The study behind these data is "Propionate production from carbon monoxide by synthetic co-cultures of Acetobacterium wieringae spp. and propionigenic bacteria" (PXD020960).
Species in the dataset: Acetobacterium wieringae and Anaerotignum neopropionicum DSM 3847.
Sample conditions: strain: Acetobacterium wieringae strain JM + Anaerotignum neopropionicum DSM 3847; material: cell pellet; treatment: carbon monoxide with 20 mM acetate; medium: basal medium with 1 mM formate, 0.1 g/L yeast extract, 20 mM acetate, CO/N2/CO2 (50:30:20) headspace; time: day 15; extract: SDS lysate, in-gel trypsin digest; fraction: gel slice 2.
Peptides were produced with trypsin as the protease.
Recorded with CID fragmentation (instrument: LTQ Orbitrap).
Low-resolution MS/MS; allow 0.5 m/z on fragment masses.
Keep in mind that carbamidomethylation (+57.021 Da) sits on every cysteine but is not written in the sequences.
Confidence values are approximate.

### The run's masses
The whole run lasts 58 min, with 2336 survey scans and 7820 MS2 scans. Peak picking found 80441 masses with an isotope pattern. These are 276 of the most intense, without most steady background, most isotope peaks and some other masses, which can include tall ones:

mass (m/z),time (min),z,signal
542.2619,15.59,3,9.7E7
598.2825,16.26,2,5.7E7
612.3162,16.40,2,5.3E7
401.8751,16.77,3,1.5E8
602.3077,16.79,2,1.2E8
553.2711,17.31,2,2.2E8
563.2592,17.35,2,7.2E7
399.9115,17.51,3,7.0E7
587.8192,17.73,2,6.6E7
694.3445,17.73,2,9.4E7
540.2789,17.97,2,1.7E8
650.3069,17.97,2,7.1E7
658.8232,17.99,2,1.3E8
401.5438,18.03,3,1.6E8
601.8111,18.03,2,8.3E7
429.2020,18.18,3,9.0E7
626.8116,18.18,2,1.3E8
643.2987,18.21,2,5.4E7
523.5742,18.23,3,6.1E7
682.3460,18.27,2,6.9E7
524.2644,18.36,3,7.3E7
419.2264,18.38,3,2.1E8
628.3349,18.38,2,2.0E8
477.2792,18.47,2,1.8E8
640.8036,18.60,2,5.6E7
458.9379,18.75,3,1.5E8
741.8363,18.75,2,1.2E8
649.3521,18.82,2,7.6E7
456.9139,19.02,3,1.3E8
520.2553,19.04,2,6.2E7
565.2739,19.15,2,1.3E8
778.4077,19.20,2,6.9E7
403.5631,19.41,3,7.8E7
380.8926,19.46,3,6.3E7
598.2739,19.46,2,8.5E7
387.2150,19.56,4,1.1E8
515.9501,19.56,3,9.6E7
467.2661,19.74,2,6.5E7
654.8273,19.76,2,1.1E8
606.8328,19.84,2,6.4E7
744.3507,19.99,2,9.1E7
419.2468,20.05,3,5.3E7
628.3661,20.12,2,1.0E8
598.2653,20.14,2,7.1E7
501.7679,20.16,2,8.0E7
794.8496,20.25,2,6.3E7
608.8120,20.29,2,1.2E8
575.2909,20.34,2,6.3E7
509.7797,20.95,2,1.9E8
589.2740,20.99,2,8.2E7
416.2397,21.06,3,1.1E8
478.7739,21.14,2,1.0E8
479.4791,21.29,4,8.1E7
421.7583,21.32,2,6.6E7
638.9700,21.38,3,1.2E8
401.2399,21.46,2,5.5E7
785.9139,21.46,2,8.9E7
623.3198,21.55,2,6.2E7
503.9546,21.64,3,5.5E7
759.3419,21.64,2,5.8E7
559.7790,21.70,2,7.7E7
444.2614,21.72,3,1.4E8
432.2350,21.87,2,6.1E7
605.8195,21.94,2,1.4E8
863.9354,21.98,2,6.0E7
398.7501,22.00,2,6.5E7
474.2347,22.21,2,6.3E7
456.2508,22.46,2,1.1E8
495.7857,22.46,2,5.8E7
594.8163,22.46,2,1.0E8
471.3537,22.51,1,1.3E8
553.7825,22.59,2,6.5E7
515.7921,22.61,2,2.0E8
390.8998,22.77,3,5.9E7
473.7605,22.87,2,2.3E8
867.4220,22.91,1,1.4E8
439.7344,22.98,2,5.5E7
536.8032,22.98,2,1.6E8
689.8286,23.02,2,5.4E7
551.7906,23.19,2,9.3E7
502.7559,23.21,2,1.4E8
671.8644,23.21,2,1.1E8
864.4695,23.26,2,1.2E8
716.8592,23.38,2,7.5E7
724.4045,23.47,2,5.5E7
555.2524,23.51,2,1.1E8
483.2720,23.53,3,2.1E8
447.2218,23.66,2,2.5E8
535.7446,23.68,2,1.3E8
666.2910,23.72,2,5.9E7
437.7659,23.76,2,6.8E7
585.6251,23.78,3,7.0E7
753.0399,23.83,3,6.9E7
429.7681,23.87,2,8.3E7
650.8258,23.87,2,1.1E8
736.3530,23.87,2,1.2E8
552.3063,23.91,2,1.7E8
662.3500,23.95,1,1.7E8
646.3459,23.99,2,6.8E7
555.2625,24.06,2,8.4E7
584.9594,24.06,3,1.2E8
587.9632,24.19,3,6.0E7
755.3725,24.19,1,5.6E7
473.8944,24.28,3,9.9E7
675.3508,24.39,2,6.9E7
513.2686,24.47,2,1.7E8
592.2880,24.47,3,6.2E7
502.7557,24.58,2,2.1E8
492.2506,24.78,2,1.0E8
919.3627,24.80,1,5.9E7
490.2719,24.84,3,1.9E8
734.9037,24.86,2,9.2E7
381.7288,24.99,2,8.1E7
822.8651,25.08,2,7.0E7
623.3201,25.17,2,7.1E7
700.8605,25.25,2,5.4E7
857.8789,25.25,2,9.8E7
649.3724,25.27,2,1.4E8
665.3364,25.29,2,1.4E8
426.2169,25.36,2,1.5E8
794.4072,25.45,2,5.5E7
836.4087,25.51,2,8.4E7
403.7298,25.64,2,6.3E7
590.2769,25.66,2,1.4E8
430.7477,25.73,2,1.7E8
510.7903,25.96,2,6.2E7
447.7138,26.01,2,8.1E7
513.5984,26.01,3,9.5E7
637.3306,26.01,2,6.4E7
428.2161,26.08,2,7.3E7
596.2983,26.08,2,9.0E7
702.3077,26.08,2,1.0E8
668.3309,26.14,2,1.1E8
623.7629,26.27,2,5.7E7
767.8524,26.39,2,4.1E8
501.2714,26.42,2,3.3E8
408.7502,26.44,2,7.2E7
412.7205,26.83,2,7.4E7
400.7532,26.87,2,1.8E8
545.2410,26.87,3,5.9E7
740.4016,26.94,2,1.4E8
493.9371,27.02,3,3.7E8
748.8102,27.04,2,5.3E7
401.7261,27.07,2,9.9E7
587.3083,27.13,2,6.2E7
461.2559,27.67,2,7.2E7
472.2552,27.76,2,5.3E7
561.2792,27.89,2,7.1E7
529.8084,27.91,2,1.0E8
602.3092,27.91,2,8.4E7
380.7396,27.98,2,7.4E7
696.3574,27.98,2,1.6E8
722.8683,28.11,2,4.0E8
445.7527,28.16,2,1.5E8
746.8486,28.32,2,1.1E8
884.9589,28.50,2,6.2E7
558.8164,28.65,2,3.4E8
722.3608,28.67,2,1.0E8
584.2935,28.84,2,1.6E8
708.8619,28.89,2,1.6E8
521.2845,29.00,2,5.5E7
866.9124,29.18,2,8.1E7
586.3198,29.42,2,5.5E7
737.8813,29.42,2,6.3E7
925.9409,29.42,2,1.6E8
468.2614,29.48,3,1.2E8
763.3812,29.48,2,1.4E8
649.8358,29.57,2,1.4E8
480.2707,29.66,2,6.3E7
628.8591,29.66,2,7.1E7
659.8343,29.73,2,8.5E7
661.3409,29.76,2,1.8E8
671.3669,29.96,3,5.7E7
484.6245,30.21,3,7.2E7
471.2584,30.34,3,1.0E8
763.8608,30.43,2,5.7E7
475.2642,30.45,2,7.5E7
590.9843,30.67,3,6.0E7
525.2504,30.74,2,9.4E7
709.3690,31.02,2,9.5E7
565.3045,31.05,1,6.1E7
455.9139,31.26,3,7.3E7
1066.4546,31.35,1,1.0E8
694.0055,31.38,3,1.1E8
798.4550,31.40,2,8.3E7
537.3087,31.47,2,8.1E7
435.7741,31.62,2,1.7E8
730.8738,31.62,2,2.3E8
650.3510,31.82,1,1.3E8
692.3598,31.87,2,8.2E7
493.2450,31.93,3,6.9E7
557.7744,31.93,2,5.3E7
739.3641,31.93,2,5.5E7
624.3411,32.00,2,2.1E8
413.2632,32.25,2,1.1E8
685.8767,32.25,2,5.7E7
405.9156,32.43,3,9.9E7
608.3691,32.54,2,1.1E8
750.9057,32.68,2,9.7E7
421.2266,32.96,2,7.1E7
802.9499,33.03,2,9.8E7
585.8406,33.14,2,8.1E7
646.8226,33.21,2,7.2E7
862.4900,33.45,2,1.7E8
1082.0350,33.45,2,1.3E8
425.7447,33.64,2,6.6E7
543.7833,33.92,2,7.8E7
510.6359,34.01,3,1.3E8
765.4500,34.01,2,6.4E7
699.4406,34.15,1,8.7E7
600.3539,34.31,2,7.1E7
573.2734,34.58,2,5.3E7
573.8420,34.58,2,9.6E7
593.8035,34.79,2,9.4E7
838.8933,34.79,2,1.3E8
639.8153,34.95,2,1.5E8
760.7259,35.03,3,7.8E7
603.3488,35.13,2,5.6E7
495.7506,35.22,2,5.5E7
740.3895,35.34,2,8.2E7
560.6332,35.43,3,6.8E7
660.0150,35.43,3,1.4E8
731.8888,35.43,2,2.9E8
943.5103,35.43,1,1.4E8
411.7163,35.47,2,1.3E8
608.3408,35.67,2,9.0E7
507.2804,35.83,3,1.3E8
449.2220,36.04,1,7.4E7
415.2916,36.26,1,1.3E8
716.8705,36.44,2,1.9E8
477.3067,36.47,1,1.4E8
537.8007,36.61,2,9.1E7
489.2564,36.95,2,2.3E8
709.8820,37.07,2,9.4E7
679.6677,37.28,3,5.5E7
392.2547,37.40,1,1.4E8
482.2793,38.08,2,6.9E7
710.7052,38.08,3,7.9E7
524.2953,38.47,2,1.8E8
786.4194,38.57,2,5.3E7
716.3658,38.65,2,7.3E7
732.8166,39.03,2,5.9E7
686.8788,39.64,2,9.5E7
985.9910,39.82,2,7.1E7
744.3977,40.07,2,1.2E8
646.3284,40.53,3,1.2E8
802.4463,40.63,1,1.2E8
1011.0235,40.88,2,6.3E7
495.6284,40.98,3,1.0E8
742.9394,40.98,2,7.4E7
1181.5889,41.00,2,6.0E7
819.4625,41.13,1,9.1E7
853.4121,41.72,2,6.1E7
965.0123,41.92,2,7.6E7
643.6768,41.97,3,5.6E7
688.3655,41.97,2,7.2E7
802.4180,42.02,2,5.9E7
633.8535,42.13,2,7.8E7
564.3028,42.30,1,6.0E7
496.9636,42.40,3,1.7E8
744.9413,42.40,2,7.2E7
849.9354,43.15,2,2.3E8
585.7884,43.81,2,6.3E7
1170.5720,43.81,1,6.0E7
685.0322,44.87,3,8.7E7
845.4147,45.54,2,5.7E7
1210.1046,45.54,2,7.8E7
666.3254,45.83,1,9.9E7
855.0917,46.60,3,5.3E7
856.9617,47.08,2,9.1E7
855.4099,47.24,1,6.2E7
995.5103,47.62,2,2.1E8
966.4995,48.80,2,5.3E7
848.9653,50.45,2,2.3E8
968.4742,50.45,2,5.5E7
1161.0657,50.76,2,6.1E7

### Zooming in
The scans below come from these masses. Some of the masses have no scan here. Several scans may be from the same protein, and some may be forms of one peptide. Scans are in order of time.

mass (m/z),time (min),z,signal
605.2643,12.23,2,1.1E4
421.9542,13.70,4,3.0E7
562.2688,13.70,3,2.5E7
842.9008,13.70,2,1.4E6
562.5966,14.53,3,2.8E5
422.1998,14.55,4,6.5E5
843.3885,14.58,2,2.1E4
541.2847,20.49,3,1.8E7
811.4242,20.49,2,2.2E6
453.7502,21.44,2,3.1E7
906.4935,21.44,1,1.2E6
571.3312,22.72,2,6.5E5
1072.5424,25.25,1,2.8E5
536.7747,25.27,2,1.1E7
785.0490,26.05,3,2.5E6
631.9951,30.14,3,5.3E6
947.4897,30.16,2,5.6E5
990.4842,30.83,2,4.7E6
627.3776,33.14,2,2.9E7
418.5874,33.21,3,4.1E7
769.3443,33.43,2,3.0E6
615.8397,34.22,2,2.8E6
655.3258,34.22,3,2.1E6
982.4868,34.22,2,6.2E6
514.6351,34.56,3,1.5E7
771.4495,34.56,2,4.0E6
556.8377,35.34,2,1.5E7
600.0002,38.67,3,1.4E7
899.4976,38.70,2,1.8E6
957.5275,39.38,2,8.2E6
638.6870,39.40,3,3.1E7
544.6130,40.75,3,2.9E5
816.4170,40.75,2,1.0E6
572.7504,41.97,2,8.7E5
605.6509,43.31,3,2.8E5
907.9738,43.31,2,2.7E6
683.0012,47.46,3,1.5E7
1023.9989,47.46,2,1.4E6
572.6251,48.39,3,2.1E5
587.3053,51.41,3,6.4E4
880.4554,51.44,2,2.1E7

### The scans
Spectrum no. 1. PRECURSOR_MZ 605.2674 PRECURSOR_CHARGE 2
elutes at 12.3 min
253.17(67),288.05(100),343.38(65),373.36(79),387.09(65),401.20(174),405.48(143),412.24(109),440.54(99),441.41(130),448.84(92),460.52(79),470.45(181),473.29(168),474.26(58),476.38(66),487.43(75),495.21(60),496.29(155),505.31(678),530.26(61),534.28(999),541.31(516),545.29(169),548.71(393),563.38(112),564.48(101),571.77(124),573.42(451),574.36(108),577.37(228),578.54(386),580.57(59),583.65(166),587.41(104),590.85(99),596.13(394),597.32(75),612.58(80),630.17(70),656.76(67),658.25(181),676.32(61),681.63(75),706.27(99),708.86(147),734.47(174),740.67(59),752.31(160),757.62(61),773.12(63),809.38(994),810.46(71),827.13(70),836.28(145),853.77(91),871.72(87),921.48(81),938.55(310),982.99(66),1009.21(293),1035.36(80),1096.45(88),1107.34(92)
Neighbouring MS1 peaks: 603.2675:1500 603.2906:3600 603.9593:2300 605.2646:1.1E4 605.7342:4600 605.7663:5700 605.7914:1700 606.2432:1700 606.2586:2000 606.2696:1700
First choice: ISAEGM[Oxidation]APM[Oxidation]DR, probability 0.99
Protein: UPF0597 protein CLNEO_02070 (CLNEO_02070, A0A136WIA1, Anaerotignum neopropionicum)
Peak identities: 373.36 a4; 401.20 b4; 405.48 y7++; 505.31 y9++; 534.28 y4; 548.71 y10++; 596.13 p-H2O++; 658.25 b7-H2O; 676.32 b7; 752.31 y6; 809.38 y7; 810.46 y7 13C; 938.55 y8; 1035.36 b10; 1096.45 y10

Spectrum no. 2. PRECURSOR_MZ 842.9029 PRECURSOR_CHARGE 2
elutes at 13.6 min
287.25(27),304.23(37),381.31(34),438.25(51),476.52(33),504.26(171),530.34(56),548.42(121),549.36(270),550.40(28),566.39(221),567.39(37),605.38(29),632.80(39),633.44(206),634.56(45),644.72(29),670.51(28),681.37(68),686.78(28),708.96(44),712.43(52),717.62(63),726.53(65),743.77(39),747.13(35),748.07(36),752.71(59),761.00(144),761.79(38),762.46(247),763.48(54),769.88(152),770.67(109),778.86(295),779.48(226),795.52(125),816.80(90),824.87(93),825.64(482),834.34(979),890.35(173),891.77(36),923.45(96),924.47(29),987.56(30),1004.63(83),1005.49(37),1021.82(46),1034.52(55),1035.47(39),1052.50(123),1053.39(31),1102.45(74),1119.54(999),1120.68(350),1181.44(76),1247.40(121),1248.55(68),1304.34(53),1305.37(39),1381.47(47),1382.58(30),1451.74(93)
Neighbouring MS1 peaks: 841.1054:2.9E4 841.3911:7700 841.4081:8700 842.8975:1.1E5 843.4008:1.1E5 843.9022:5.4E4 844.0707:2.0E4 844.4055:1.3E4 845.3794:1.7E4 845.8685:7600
First choice: FRAEEEKNDQGFSK, probability 0.99
Protein: Phosphoglycerate kinase (pgk, A0ABY6HHH0, Acetobacterium wieringae)
Peak identities: 287.25 b2-NH3; 304.23 b2; 381.31 y3; 438.25 y4; 504.26 b4; 548.42 y5-H2O; 549.36 y5-NH3; 550.40 y5-NH3 13C; 566.39 y5; 567.39 y5 13C; 605.38 a5; 633.44 b5; 634.56 b5 13C; 681.37 y6; 762.46 b6; 763.48 b6 13C; 795.52 y7; 834.34 p-H2O++; 890.35 b7; 923.45 y8; 924.47 y8 13C; 987.56 b8-NH3; 1004.63 b8; 1005.49 b8 13C; 1034.52 y9-H2O; 1052.50 y9; 1053.39 y9 13C; 1102.45 b9-NH3; 1119.54 b9; 1120.68 b9 13C; 1181.44 y10; 1247.40 b10; 1248.55 b10 13C; 1451.74 b12

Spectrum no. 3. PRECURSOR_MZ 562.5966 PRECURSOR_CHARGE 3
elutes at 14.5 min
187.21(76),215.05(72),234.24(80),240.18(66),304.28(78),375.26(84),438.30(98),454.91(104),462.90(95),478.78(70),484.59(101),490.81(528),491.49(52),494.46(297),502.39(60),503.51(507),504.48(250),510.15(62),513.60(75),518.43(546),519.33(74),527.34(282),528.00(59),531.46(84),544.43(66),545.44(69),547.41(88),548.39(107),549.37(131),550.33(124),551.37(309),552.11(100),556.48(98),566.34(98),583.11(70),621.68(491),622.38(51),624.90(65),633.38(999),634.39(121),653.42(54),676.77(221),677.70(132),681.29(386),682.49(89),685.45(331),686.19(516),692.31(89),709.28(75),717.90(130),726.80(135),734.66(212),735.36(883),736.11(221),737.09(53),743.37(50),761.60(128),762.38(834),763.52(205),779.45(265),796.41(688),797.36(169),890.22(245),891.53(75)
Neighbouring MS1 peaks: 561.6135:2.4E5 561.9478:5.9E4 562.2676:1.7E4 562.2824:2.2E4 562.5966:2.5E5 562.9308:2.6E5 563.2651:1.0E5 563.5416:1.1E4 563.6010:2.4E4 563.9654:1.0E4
Compared with scan 2, this peptide measures about 0.98 Da heavier. The peaks in common include that scan's b2, b5, b6, y4, y5 and y6.
First choice: FRAEEEKN[Deamidated]DQGFSK, probability 0.98
Protein: Phosphoglycerate kinase (pgk, A0ABY6HHH0, Acetobacterium wieringae)
Peak identities: 234.24 y2; 304.28 b2; 375.26 b3; 438.30 y4; 462.90 y8++; 494.46 b8-H2O++; 503.51 b8++; 527.34 y9++; 548.39 y5-H2O; 549.37 y5-NH3; 566.34 y5; 624.90 b10++; 633.38 b5; 634.39 b5 13C; 653.42 b11++; 681.29 y6; 682.49 y6 13C; 717.90 b12-H2O++; 726.80 b12++; 762.38 b6; 763.52 b6 13C; 796.41 y7; 797.36 y7 13C

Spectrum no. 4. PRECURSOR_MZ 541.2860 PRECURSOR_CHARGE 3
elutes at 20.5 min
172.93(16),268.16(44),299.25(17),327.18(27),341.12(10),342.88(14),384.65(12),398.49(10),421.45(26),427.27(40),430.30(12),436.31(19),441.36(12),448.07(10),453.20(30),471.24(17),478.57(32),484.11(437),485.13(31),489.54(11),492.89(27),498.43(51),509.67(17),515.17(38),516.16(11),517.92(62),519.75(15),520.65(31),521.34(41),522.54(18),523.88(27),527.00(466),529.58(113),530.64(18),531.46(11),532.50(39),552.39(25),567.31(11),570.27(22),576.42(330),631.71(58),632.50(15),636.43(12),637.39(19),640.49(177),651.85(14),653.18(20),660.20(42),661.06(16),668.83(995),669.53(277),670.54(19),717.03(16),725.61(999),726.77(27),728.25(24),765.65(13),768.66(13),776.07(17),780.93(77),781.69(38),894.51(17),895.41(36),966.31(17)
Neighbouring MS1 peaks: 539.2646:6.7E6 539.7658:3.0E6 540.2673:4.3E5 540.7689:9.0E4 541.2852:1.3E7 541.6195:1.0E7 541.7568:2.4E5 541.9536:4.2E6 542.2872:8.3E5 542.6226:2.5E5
First choice: ATIGQVGNLDHQNVR, probability 0.99
Protein: Large ribosomal subunit protein uL2 (rplB, A0A1F2PKA0, Acetobacterium wieringae)
Peak identities: 268.16 b3-H2O; 453.20 b5-H2O; 484.11 y13+++; 527.00 y9++; 552.39 b6-H2O; 570.27 b6; 576.42 y10++; 640.49 y11++; 668.83 y12++; 725.61 y13++

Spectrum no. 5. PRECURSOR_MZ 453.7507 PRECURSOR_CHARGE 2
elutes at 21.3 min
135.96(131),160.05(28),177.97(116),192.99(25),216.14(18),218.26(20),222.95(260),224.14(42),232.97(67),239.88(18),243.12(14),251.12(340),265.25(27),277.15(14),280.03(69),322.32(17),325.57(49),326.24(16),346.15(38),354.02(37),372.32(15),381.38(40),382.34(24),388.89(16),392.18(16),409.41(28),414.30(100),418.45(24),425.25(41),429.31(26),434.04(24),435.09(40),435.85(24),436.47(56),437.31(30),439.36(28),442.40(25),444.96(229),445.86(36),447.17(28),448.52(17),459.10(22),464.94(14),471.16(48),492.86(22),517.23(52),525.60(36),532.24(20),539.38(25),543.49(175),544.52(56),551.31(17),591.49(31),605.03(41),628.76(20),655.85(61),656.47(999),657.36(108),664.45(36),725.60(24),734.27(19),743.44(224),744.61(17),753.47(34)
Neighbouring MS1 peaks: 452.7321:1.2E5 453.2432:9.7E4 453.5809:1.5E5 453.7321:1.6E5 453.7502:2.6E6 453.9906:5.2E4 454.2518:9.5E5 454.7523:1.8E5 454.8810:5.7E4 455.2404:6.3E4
First choice: YSLEPVAK, probability 0.99
Protein: Phosphoglycerate kinase (pgk, A0ABY6HHH0, Acetobacterium wieringae)
Peak identities: 251.12 b2; 346.15 b3-H2O; 414.30 y4; 444.96 p-H2O++; 543.49 y5; 544.52 y5 13C; 656.47 y6; 657.36 y6 13C; 743.44 y7; 744.61 y7 13C

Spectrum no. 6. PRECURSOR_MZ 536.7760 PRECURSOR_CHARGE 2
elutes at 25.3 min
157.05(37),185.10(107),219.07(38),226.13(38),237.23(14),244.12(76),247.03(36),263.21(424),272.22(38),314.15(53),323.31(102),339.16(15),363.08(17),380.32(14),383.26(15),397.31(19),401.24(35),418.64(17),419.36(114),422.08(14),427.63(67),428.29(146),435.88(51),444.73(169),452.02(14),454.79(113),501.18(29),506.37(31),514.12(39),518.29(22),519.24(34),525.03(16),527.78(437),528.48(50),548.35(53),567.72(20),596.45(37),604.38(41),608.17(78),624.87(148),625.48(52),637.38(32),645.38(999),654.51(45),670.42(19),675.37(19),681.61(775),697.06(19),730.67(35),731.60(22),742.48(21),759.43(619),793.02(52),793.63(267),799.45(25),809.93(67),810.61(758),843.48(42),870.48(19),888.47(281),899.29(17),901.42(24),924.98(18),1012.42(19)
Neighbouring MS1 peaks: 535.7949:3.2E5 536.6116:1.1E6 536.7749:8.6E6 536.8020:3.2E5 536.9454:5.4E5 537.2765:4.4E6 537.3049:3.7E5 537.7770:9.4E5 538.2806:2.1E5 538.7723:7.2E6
First choice: ALENPERPF, probability 0.99
Protein: Phosphoglycerate kinase (pgk, A0ABY6HHH0, Acetobacterium wieringae)
Peak identities: 185.10 b2; 263.21 y2; 314.15 b3; 323.31 y5++; 401.24 y3-H2O; 419.36 y3; 428.29 b4; 444.73 y7++; 527.78 p-H2O++; 548.35 y4; 637.38 b6-NH3; 645.38 y5; 742.48 y6-NH3; 759.43 y6; 810.61 b7; 888.47 y7

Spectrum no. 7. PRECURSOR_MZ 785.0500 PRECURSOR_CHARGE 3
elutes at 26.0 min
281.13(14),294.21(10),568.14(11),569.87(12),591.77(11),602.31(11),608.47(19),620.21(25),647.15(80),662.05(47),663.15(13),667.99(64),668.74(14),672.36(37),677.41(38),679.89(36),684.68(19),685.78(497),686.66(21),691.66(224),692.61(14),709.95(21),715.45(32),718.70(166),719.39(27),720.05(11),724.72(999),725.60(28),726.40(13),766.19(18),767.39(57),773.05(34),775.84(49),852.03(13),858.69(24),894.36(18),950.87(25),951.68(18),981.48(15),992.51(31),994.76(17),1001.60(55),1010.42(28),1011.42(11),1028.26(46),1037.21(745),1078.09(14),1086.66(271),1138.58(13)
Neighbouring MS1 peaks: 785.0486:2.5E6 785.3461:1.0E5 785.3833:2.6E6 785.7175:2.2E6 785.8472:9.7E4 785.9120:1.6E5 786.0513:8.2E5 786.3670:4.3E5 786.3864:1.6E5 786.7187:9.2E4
First choice: ALFGAEHANVQPHSGAQANTAVY, probability 0.99
Protein: Serine hydroxymethyltransferase (glyA, A0A5D0WWH9, Acetobacterium wieringae)
Peak identities: 620.21 y6-H2O; 672.36 y13++; 685.78 b21-H2O+++; 691.66 b21+++; 718.70 b22-H2O+++; 724.72 b22+++; 858.69 b17++; 950.87 b19++; 1001.60 b20++; 1010.42 b10; 1011.42 b10 13C; 1037.21 b21++; 1086.66 b22++

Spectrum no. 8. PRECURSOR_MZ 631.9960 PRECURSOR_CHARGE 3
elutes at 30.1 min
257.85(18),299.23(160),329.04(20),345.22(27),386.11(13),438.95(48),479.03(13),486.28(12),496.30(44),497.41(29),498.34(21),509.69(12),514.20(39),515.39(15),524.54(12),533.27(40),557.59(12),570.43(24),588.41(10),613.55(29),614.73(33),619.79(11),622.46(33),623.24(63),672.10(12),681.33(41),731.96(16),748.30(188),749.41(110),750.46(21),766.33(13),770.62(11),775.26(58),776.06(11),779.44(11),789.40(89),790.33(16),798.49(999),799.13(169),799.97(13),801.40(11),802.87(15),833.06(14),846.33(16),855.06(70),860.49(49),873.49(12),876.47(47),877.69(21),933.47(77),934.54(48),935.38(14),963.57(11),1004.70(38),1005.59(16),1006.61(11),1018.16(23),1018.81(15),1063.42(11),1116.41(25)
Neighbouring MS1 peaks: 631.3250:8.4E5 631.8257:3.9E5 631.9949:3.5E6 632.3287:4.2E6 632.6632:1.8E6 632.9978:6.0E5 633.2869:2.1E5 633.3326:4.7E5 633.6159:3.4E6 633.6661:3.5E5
First choice: NAIPYDKESPFVTSGIR, probability 0.99
Protein: Serine hydroxymethyltransferase (glyA, A0A5D0WWH9, Acetobacterium wieringae)
Peak identities: 299.23 b3; 345.22 y3; 438.95 y8++; 533.27 y5; 570.43 y15+++; 681.33 b12++; 775.26 b14++; 789.40 y14-H2O++; 798.49 y14++; 855.06 y15++; 860.49 b16++; 876.47 y8

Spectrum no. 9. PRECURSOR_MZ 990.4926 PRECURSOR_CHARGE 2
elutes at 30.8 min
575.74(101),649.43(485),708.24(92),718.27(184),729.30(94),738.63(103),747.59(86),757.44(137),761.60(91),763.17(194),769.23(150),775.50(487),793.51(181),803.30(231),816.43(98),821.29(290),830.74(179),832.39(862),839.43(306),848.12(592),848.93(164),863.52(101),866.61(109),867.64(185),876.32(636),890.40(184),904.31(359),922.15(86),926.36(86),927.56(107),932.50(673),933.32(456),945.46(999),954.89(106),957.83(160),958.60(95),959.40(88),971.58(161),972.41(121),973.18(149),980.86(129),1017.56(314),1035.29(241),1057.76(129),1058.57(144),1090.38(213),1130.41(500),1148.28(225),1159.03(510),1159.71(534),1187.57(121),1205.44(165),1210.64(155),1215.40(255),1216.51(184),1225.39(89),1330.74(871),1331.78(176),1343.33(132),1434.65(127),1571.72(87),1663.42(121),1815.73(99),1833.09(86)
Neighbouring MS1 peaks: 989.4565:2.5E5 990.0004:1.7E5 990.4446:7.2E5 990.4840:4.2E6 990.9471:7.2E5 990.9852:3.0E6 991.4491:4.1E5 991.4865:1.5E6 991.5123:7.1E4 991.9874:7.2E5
First choice: AM[Oxidation]SDSEAITIIGGGDSAAAVK, probability 0.90
Protein: Phosphoglycerate kinase (pgk, A0ABY6HHH0, Acetobacterium wieringae)
Peak identities: 708.24 b7; 718.27 y8; 757.44 y9-H2O; 775.50 y9; 803.30 b8-H2O; 821.29 b8; 832.39 y10; 904.31 b9-H2O; 922.15 b9; 945.46 y11; 954.89 y20++; 1017.56 b10-H2O; 1035.29 b10; 1058.57 y12; 1130.41 b11-H2O; 1159.71 y13; 1187.57 b12-H2O; 1205.44 b12; 1434.65 b15; 1815.73 b20-H2O

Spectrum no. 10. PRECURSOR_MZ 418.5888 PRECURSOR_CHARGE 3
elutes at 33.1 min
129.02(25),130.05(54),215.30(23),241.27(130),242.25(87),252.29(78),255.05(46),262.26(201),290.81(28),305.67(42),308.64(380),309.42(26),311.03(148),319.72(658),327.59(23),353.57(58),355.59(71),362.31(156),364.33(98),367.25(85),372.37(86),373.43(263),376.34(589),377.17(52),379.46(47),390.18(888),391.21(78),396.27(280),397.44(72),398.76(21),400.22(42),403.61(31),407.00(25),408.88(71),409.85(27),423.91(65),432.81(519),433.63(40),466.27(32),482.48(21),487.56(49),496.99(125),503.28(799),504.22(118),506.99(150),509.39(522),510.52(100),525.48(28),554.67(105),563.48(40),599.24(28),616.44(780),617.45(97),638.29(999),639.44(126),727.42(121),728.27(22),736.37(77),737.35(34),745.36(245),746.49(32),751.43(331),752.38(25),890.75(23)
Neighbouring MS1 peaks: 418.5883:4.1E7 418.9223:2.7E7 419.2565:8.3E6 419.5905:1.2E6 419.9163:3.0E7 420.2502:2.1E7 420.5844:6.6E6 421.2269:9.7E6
First choice: KLPGIEILQDK, probability 0.99
Protein: Phosphoglycerate kinase (pgk, A0ABY6HHH0, Acetobacterium wieringae)
Peak identities: 130.05 y1-NH3; 262.26 y2; 308.64 y5++; 319.72 b6++; 364.33 y6-H2O++; 367.25 b7-H2O++; 373.43 y6++; 376.34 b7++; 390.18 y3; 391.21 y3 13C; 396.27 b4; 397.44 b4 13C; 432.81 b8++; 496.99 b9++; 503.28 y4; 504.22 y4 13C; 506.99 y9++; 509.39 b5; 510.52 b5 13C; 554.67 b10++ or y10-H2O++; 563.48 y10++; 616.44 y5; 617.45 y5 13C; 638.29 b6; 639.44 b6 13C; 727.42 y6-H2O; 728.27 y6-H2O 13C; 745.36 y6; 746.49 y6 13C; 751.43 b7; 752.38 b7 13C

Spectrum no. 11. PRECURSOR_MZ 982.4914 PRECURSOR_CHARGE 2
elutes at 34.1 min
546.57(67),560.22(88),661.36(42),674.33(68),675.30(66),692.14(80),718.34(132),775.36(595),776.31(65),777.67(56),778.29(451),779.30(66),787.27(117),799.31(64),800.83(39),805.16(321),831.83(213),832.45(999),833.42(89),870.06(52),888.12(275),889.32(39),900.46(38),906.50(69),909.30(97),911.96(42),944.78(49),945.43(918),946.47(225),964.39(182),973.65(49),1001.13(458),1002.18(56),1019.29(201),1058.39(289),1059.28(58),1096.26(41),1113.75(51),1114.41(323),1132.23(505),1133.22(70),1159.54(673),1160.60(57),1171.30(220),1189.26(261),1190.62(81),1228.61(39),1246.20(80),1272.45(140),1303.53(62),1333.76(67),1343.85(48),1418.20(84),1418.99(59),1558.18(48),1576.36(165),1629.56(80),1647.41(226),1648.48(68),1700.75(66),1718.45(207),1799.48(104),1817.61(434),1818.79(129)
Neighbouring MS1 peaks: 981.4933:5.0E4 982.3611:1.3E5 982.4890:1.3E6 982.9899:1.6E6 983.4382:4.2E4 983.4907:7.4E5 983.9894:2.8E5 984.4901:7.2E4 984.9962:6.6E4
Relative to scan 9, the neutral mass is about 16.00 Da lighter. The peaks in common include scan 9's y8, y9, y10, y11, y12 and y13. Moved by the same mass: scan 9's b7 to 692.14, b8 to 805.16, b10 to 1019.29, b12 to 1189.26.
First choice: AMSDSEAITIIGGGDSAAAVK, probability 0.99
Protein: Phosphoglycerate kinase (pgk, A0ABY6HHH0, Acetobacterium wieringae)
Peak identities: 661.36 y7; 692.14 b7; 718.34 y8; 775.36 y9; 776.31 y9 13C; 787.27 b8-H2O; 805.16 b8; 832.45 y10; 833.42 y10 13C; 888.12 b9-H2O; 889.32 b9-H2O 13C; 945.43 y11; 946.47 y11 13C; 1001.13 b10-H2O; 1002.18 b10-H2O 13C; 1019.29 b10; 1058.39 y12; 1059.28 y12 13C; 1114.41 b11-H2O; 1132.23 b11; 1133.22 b11 13C; 1159.54 y13; 1160.60 y13 13C; 1171.30 b12-H2O; 1189.26 b12; 1272.45 y14; 1303.53 b14; 1576.36 b17; 1629.56 b18-H2O; 1647.41 b18; 1648.48 b18 13C; 1700.75 b19-H2O; 1718.45 b19; 1799.48 b20-H2O; 1817.61 b20; 1818.79 b20 13C

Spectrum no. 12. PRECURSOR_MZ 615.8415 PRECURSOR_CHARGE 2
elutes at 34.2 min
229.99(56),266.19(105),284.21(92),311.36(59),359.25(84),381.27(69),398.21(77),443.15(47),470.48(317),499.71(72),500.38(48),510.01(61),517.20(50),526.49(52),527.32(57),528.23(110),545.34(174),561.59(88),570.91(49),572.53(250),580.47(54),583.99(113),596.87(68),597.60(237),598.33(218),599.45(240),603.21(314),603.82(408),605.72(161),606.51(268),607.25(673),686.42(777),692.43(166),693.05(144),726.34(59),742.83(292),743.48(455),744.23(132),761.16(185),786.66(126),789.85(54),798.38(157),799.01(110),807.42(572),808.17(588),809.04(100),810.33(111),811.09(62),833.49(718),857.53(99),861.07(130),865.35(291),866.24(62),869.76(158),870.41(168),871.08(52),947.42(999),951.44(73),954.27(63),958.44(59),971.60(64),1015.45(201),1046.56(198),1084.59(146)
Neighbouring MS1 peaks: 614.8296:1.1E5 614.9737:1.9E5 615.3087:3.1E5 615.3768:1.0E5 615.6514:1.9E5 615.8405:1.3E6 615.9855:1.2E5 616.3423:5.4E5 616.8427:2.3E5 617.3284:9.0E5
First choice: SPVNFSEPLLK, probability 0.99
Protein: Cysteine--tRNA ligase (cysS, A0A1F2PLE6, Acetobacterium wieringae)
Peak identities: 266.19 b3-H2O; 284.21 b3; 381.27 b4-NH3; 398.21 b4; 470.48 y4; 517.20 a5; 527.32 b5-H2O; 528.23 b5-NH3; 545.34 b5; 572.53 y10++; 599.45 y5; 607.25 p-H2O++; 686.42 y6; 743.48 b7-H2O; 744.23 b7-NH3; 761.16 b7; 833.49 y7; 947.42 y8; 971.60 b9; 1046.56 y9; 1084.59 b10

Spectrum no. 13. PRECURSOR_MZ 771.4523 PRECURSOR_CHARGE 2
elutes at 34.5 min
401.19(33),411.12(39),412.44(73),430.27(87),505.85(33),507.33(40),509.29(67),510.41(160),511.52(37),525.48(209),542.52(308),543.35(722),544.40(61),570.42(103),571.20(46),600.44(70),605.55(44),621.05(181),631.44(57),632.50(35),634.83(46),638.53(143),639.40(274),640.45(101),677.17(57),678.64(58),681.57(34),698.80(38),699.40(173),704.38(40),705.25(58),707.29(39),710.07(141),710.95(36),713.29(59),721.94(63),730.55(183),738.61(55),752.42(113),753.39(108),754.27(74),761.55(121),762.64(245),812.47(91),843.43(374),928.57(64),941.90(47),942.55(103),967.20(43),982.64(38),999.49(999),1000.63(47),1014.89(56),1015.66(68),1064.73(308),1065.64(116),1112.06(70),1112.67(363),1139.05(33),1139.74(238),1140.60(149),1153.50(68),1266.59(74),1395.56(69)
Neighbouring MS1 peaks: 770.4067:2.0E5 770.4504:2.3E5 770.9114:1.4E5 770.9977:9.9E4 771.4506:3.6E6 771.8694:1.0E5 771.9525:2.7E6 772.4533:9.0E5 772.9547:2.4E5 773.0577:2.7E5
First choice: VSDKIGVINNLLEK, probability 0.99
Protein: Phosphoglycerate kinase (pgk, A0ABY6HHH0, Acetobacterium wieringae)
Peak identities: 430.27 b4; 543.35 b5; 544.40 b5 13C; 600.44 b6; 621.05 y11++; 699.40 b7; 721.94 y13++; 730.55 y6; 762.64 p-H2O++; 812.47 b8; 843.43 y7; 942.55 y8; 982.64 y9-NH3; 999.49 y9; 1000.63 y9 13C; 1112.67 y10; 1153.50 b11; 1266.59 b12

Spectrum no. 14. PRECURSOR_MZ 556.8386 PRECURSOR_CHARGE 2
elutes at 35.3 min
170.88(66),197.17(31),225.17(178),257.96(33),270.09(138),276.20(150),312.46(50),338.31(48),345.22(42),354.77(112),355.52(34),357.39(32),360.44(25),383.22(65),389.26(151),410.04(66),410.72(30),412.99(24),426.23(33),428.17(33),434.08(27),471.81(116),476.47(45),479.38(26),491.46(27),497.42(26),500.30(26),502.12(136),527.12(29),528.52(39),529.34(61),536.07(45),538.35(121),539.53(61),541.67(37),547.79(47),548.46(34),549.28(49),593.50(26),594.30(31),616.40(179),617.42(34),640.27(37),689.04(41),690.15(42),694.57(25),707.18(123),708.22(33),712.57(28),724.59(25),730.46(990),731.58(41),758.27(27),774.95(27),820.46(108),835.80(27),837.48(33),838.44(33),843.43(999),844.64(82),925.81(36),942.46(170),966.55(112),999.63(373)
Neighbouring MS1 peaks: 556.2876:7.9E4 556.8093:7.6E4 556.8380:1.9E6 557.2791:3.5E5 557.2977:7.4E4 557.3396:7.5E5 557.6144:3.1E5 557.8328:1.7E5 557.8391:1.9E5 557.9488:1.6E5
Relative to scan 13, this peptide measures about 429.23 Da lighter. The peaks in common include that scan's y6, y7, y8 and y9. Moved by the same mass: scan 13's b7 to 270.09 (b3 here), b8 to 383.22 (b4 here), b11 to 724.59 (b7 here), b12 to 837.48 (b8 here).
First choice: IGVINNLLEK, probability 0.99
Protein: Phosphoglycerate kinase (pgk, A0ABY6HHH0, Acetobacterium wieringae)
Peak identities: 270.09 b3; 276.20 y2; 383.22 b4; 389.26 y3; 471.81 y8++; 479.38 b5-H2O; 497.42 b5; 502.12 y4; 594.30 b6-NH3; 616.40 y5; 617.42 y5 13C; 707.18 b7-NH3; 708.22 b7-NH3 13C; 724.59 b7; 730.46 y6; 731.58 y6 13C; 820.46 b8-NH3; 837.48 b8; 843.43 y7; 942.46 y8; 966.55 b9; 999.63 y9

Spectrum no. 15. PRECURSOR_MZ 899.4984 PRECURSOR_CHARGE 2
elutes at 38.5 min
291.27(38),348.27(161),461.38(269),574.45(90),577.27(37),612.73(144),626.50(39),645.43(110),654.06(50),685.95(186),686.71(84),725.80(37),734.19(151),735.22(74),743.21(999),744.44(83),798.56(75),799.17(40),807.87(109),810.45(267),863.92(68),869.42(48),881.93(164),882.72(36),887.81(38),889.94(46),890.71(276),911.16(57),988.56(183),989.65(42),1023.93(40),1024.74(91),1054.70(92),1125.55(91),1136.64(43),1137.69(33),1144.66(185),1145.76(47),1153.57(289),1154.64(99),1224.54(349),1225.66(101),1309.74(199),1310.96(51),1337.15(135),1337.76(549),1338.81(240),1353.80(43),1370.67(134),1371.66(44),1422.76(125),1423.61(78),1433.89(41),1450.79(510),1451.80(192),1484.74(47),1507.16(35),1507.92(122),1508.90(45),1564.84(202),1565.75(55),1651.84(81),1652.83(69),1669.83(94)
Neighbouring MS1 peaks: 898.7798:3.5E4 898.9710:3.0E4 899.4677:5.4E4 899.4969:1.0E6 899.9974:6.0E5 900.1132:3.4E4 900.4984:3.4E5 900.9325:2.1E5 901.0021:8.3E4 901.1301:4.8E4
Against scan 6, this peptide measures about 725.44 Da heavier. Recurring here: that scan's b7. Moved by the same mass, divided by the ion's charge: that scan's b4 to 1153.57 (b10 here), y2 to 988.56 (y10 here), y3 to 1144.66 (y11 here), y5 to 1370.67 (y13 here), y5++ to 685.95 (y13++ here).
First choice: ALENPERPFVAILGGSK, probability 0.99
Protein: Phosphoglycerate kinase (pgk, A0ABY6HHH0, Acetobacterium wieringae)
Peak identities: 291.27 y3; 348.27 y4; 461.38 y5; 574.45 y6; 577.27 b10++; 612.73 b11++; 645.43 y7; 685.95 y13++; 743.21 y14++; 744.44 y8; 798.56 y15-H2O++; 810.45 b7; 863.92 y16++; 890.71 p-H2O++; 988.56 y10; 989.65 y10 13C; 1136.64 b10-NH3; 1137.69 b10-NH3 13C; 1144.66 y11; 1145.76 y11 13C; 1153.57 b10; 1154.64 b10 13C; 1224.54 b11; 1225.66 b11 13C; 1309.74 a12; 1337.76 b12; 1338.81 b12 13C; 1353.80 y13-NH3; 1370.67 y13; 1371.66 y13 13C; 1422.76 a13; 1433.89 b13-NH3; 1450.79 b13; 1451.80 b13 13C; 1484.74 y14; 1507.92 b14; 1508.90 b14 13C; 1564.84 b15; 1565.75 b15 13C; 1651.84 b16; 1652.83 b16 13C

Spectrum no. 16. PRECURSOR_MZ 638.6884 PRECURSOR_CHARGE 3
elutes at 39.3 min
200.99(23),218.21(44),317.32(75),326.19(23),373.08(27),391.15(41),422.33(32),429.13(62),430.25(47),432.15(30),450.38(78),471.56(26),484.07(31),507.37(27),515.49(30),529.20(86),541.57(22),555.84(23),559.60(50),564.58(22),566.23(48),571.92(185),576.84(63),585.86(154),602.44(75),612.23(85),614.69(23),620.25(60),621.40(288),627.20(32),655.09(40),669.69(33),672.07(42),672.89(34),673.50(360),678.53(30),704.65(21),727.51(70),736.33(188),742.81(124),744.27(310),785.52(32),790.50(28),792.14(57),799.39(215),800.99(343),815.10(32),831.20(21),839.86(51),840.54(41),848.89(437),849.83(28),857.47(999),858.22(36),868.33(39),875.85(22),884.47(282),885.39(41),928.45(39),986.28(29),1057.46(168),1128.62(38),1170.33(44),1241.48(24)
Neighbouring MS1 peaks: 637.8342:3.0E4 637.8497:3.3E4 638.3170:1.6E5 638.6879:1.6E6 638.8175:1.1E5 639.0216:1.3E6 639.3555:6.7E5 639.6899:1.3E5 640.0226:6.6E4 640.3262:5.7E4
First choice: SLLEEDKLELANELVAK, probability 0.99
Protein: Phosphoglycerate kinase (pgk, A0ABY6HHH0, Acetobacterium wieringae)
Peak identities: 218.21 y2; 317.32 y3; 529.20 b9++; 571.92 y15+++ or b5; 585.86 b10++; 612.23 b11-H2O++; 621.40 b11++; 672.07 y12++; 673.50 y6; 678.53 b12++; 736.33 y13++; 742.81 b13++; 744.27 y7; 799.39 b14++; 800.99 y14++; 848.89 b15++; 857.47 y8 or y15++; 884.47 b16++; 928.45 b8; 1057.46 b9

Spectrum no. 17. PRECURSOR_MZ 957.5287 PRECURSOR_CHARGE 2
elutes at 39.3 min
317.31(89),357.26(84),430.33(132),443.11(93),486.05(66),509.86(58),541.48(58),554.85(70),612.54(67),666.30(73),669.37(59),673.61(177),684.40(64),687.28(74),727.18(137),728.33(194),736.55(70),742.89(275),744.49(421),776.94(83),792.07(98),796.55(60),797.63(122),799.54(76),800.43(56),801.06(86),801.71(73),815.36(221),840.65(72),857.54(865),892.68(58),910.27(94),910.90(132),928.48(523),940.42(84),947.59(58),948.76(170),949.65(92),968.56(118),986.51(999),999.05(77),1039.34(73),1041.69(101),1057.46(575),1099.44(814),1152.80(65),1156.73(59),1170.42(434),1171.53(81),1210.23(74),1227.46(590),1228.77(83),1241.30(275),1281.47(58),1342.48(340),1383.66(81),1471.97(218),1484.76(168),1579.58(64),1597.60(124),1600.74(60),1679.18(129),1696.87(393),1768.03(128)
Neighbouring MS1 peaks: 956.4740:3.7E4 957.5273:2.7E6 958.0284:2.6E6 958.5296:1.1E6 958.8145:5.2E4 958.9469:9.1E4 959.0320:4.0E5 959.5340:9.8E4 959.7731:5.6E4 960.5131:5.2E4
The same neutral mass as scan 16, in a different charge state and at about the same time. The peaks in common include scan 16's b9, b13++, b14++, y3, y6, y7, y13++ and y14++.
First choice: SLLEEDKLELANELVAK, probability 0.99
Protein: Phosphoglycerate kinase (pgk, A0ABY6HHH0, Acetobacterium wieringae)
Peak identities: 317.31 y3; 430.33 y4; 443.11 b4; 669.37 b6-H2O; 673.61 y6; 687.28 b6; 736.55 y13++; 742.89 b13++; 744.49 y7; 792.07 y14-H2O++; 799.54 b14++; 801.06 y14++; 815.36 b7; 857.54 y8; 910.27 b8-H2O; 928.48 b8; 948.76 p-H2O++; 968.56 y9-H2O; 986.51 y9; 1039.34 b9-H2O; 1057.46 b9; 1099.44 y10; 1170.42 b10; 1171.53 b10 13C; 1227.46 y11; 1342.48 y12; 1471.97 y13; 1484.76 b13; 1597.60 b14; 1600.74 y14; 1696.87 b15; 1768.03 b16

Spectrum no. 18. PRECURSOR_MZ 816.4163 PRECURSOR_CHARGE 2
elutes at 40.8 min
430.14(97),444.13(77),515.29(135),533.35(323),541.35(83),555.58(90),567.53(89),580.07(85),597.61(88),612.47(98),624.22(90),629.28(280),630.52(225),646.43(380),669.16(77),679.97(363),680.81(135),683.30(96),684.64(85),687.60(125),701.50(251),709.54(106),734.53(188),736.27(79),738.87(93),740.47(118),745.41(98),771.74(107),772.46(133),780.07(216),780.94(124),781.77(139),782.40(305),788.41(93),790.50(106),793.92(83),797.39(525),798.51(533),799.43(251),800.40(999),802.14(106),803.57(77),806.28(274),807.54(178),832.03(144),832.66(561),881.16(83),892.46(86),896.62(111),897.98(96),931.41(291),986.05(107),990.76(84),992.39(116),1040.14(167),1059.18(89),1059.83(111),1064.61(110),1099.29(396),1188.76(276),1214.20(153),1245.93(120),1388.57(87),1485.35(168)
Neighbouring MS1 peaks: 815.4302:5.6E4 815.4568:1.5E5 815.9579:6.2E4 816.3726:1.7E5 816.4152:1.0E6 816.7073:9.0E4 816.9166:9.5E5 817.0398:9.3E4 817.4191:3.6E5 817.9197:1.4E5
First choice: AATEAEQVWIDSLAK, probability 0.99
Protein: Cysteine--tRNA ligase (cysS, A0A1F2PLE6, Acetobacterium wieringae)
Peak identities: 444.13 b5; 515.29 y5-H2O; 533.35 y5; 629.28 y6-NH3; 646.43 y6; 683.30 b7-H2O; 701.50 b7; 736.27 y13-H2O++; 745.41 y13++; 782.40 b8-H2O; 800.40 b8; 807.54 p-H2O++; 832.66 y7; 931.41 y8; 1059.83 y9; 1099.29 b10; 1188.76 y10; 1388.57 y12

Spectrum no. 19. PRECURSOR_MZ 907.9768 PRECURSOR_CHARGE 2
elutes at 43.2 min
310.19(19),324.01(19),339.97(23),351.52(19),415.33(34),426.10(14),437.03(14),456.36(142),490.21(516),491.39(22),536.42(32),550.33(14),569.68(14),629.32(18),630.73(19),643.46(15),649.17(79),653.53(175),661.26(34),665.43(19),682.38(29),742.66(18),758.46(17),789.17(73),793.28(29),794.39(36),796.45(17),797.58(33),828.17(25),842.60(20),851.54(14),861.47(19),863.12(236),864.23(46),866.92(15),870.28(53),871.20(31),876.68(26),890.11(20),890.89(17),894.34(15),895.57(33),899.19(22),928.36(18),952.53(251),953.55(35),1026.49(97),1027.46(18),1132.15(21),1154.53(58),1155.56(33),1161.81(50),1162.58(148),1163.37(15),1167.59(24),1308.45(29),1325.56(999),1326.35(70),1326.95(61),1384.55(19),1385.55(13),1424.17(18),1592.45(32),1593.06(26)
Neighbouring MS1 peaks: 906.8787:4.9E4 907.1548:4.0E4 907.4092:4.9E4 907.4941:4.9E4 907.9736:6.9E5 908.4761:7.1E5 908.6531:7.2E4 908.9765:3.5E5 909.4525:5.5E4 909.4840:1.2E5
First choice: VAFLTEKYPLYPGLM[Oxidation]G, probability 0.99
Protein: Serine hydroxymethyltransferase (glyA, A0A5D0WWH9, Acetobacterium wieringae)
Peak identities: 490.21 y5; 491.39 y5 13C; 653.53 y6; 661.26 b6; 863.12 y8; 864.23 y8 13C; 952.53 b8; 953.55 b8 13C; 1026.49 y9; 1027.46 y9 13C; 1154.53 y10; 1155.56 y10 13C; 1162.58 b10; 1325.56 b11

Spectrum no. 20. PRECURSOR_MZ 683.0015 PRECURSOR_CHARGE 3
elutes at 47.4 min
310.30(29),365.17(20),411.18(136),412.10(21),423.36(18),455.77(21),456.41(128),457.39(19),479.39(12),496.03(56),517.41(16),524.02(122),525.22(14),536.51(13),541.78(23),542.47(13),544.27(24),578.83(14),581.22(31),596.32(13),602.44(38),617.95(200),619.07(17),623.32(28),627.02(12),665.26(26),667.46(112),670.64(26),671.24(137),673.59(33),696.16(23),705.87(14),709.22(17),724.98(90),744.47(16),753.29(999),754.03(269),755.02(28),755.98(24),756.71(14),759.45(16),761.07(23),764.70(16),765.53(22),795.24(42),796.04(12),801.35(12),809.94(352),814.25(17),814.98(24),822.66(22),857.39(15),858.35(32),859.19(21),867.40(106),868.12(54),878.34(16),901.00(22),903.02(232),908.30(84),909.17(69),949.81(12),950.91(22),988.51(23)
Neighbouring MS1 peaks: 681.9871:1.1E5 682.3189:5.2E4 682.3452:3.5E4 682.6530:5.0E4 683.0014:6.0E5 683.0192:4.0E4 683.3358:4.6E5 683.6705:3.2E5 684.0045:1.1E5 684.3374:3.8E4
First choice: ELADLGDVFVNDAFGTAHR, probability 0.99
Protein: Phosphoglycerate kinase (pgk, A0ABY6HHH0, Acetobacterium wieringae)
Peak identities: 365.17 y3-H2O; 411.18 b4-H2O; 412.10 b4-H2O 13C; 544.27 y10++; 581.22 b6-H2O; 617.95 y11++; 667.46 y12++; 671.24 y6-NH3 or b13-H2O++; 724.98 y13++; 753.29 y14++; 754.03 b14++; 809.94 y15++; 867.40 y16++; 903.02 y17++; 988.51 y9

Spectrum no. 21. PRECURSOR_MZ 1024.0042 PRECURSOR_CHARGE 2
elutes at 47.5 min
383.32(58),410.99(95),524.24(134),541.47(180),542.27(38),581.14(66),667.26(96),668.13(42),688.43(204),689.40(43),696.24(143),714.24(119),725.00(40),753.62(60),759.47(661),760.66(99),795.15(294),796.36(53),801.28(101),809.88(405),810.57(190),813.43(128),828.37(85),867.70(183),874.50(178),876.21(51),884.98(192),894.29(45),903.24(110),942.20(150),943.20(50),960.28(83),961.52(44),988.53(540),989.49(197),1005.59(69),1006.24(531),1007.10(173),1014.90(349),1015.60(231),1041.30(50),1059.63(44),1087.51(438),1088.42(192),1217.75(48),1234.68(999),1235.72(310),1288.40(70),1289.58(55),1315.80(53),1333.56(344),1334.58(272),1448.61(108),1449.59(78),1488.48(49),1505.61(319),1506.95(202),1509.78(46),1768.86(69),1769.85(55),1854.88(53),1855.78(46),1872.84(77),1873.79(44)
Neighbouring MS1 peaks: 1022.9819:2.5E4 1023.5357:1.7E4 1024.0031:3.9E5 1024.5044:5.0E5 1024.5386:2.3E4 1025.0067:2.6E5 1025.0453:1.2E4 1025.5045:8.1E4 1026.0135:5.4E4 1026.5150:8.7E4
The same neutral mass as scan 20, at another charge and at about the same time. The peaks in common include that scan's y9, y12++, y13++, y14++, y15++, y16++ and y17++.
First choice: ELADLGDVFVNDAFGTAHR, probability 0.99
Protein: Phosphoglycerate kinase (pgk, A0ABY6HHH0, Acetobacterium wieringae)
Peak identities: 383.32 y3; 524.24 b5-H2O or y5-NH3; 541.47 y5; 667.26 y12++; 688.43 y6; 689.40 y6 13C; 696.24 b7-H2O; 714.24 b7; 725.00 y13++; 753.62 y14++; 759.47 y7; 760.66 y7 13C; 809.88 y15++; 813.43 b8; 867.70 y16++; 874.50 y8; 903.24 y17++; 988.53 y9; 989.49 y9 13C; 1014.90 p-H2O++; 1059.63 b10; 1087.51 y10; 1088.42 y10 13C; 1217.75 y11-NH3; 1234.68 y11; 1235.72 y11 13C; 1315.80 y12-H2O; 1333.56 y12; 1334.58 y12 13C; 1448.61 y13; 1449.59 y13 13C; 1505.61 y14; 1506.95 b14; 1854.88 b18-H2O; 1872.84 b18; 1873.79 b18 13C

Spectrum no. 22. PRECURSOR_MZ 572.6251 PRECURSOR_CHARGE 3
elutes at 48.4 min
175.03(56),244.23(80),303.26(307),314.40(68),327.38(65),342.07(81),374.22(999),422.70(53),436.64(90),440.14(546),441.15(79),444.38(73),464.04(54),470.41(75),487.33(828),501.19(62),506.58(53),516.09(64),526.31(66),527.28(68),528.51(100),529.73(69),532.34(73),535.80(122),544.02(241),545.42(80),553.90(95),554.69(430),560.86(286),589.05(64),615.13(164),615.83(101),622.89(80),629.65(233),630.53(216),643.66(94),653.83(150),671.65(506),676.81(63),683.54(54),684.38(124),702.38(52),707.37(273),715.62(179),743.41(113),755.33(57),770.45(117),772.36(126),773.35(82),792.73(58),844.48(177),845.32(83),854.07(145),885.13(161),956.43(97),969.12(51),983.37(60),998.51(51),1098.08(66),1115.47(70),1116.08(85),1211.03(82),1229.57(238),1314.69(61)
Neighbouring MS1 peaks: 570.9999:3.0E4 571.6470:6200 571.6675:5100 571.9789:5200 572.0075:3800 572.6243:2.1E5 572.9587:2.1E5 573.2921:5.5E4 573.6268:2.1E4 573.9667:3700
First choice: ETNLDEAVEDLIAQR, probability 0.90
Protein: Cysteine--tRNA ligase (cysS, A0A1F2PLE6, Acetobacterium wieringae)
Peak identities: 175.03 y1; 244.23 y4++; 303.26 y2; 374.22 y3; 422.70 y7++; 436.64 b8++; 487.33 y4; 501.19 b9++; 615.13 b11++; 629.65 y11++; 671.65 b12++; 684.38 b6-H2O; 702.38 b6; 707.37 b13++; 715.62 y6; 743.41 y13++; 755.33 b7-H2O; 844.48 y7; 845.32 y7 13C; 983.37 b9-H2O; 1229.57 b11

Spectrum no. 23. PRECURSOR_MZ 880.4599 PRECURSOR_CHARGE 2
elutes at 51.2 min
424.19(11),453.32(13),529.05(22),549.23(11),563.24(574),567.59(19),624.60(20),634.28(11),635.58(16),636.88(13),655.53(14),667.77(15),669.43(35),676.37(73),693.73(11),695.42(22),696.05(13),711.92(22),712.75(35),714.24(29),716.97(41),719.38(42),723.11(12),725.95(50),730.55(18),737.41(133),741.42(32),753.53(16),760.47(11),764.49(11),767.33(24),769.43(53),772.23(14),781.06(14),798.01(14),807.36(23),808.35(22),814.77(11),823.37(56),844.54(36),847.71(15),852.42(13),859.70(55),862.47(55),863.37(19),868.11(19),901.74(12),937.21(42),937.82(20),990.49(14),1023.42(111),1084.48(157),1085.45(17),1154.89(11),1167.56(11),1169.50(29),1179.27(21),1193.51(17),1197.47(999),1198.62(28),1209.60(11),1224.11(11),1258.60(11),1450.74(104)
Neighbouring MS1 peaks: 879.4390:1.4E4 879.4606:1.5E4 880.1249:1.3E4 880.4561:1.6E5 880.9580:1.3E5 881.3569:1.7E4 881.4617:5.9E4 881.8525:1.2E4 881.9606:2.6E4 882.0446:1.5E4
First choice: AHASTVGIAEFLPGVSGF, probability 0.99
Protein: Phosphoglycerate kinase (pgk, A0ABY6HHH0, Acetobacterium wieringae)
Peak identities: 563.24 y6; 676.37 y7; 719.38 b8-H2O; 725.95 b15++; 737.41 b8; 769.43 b16++; 808.35 b9; 823.37 y8; 1023.42 y10; 1084.48 b11; 1085.45 b11 13C; 1169.50 a12; 1197.47 b12; 1198.62 b12 13C; 1450.74 b15

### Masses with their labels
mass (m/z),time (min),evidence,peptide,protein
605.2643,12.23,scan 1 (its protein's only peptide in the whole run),ISAEGM[Oxidation]APM[Oxidation]DR,UPF0597 protein CLNEO_02070 (A0A136WIA1) (rests on one peptide)
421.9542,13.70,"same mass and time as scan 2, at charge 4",FRAEEEKNDQGFSK,pgk
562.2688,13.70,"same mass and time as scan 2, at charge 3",FRAEEEKNDQGFSK,pgk
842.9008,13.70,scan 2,FRAEEEKNDQGFSK,pgk
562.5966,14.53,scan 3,FRAEEEKN[Deamidated]DQGFSK,pgk
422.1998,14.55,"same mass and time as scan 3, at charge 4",FRAEEEKN[Deamidated]DQGFSK,pgk
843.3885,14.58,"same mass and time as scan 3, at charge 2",FRAEEEKN[Deamidated]DQGFSK,pgk
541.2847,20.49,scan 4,ATIGQVGNLDHQNVR,rplB
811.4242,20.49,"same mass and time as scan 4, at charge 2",ATIGQVGNLDHQNVR,rplB
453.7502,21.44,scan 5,YSLEPVAK,pgk
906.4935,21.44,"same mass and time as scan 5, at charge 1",YSLEPVAK,pgk
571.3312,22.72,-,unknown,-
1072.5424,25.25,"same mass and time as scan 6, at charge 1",ALENPERPF,pgk
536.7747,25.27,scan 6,ALENPERPF,pgk
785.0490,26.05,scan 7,ALFGAEHANVQPHSGAQANTAVY,glyA
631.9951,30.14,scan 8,NAIPYDKESPFVTSGIR,glyA
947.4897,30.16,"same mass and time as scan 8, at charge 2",NAIPYDKESPFVTSGIR,glyA
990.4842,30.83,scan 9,AM[Oxidation]SDSEAITIIGGGDSAAAVK,pgk
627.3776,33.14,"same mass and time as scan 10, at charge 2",KLPGIEILQDK,pgk
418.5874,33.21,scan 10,KLPGIEILQDK,pgk
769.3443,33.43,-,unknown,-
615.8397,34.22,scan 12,SPVNFSEPLLK,cysS
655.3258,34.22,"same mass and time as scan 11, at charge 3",AMSDSEAITIIGGGDSAAAVK,pgk
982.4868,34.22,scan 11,AMSDSEAITIIGGGDSAAAVK,pgk
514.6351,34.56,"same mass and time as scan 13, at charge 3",VSDKIGVINNLLEK,pgk
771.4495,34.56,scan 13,VSDKIGVINNLLEK,pgk
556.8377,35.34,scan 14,IGVINNLLEK,pgk
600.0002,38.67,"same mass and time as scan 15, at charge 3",ALENPERPFVAILGGSK,pgk
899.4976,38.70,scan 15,ALENPERPFVAILGGSK,pgk
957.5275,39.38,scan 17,SLLEEDKLELANELVAK,pgk
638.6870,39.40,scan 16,SLLEEDKLELANELVAK,pgk
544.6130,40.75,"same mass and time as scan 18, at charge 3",AATEAEQVWIDSLAK,cysS
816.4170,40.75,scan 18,AATEAEQVWIDSLAK,cysS
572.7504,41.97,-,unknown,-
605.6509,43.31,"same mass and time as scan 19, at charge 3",VAFLTEKYPLYPGLM[Oxidation]G,glyA
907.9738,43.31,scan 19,VAFLTEKYPLYPGLM[Oxidation]G,glyA
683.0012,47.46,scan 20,ELADLGDVFVNDAFGTAHR,pgk
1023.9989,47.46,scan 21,ELADLGDVFVNDAFGTAHR,pgk
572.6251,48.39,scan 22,ETNLDEAVEDLIAQR,cysS
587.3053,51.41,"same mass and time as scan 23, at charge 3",AHASTVGIAEFLPGVSGF,pgk
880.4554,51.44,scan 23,AHASTVGIAEFLPGVSGF,pgk

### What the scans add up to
- Scans 2, 3, 5, 6, 9, 10, 11, 13, 14, 15, 16, 17, 20, 21 and 23: 11 peptides of Phosphoglycerate kinase (pgk, A0ABY6HHH0, Acetobacterium wieringae). These scans cover residues 72-79, 122-172, 184-214, 239-255, 340-360 and 386-396 of its 396 residues.
- Scans 7, 8 and 19: 3 peptides of Serine hydroxymethyltransferase (glyA, A0A5D0WWH9, Acetobacterium wieringae). These scans cover residues 82-104, 343-359 and 398-413 of its 413 residues.
- Scans 12, 18 and 22: 3 peptides of Cysteine--tRNA ligase (cysS, A0A1F2PLE6, Acetobacterium wieringae). These scans cover residues 298-308, 335-349 and 413-427 of its 465 residues.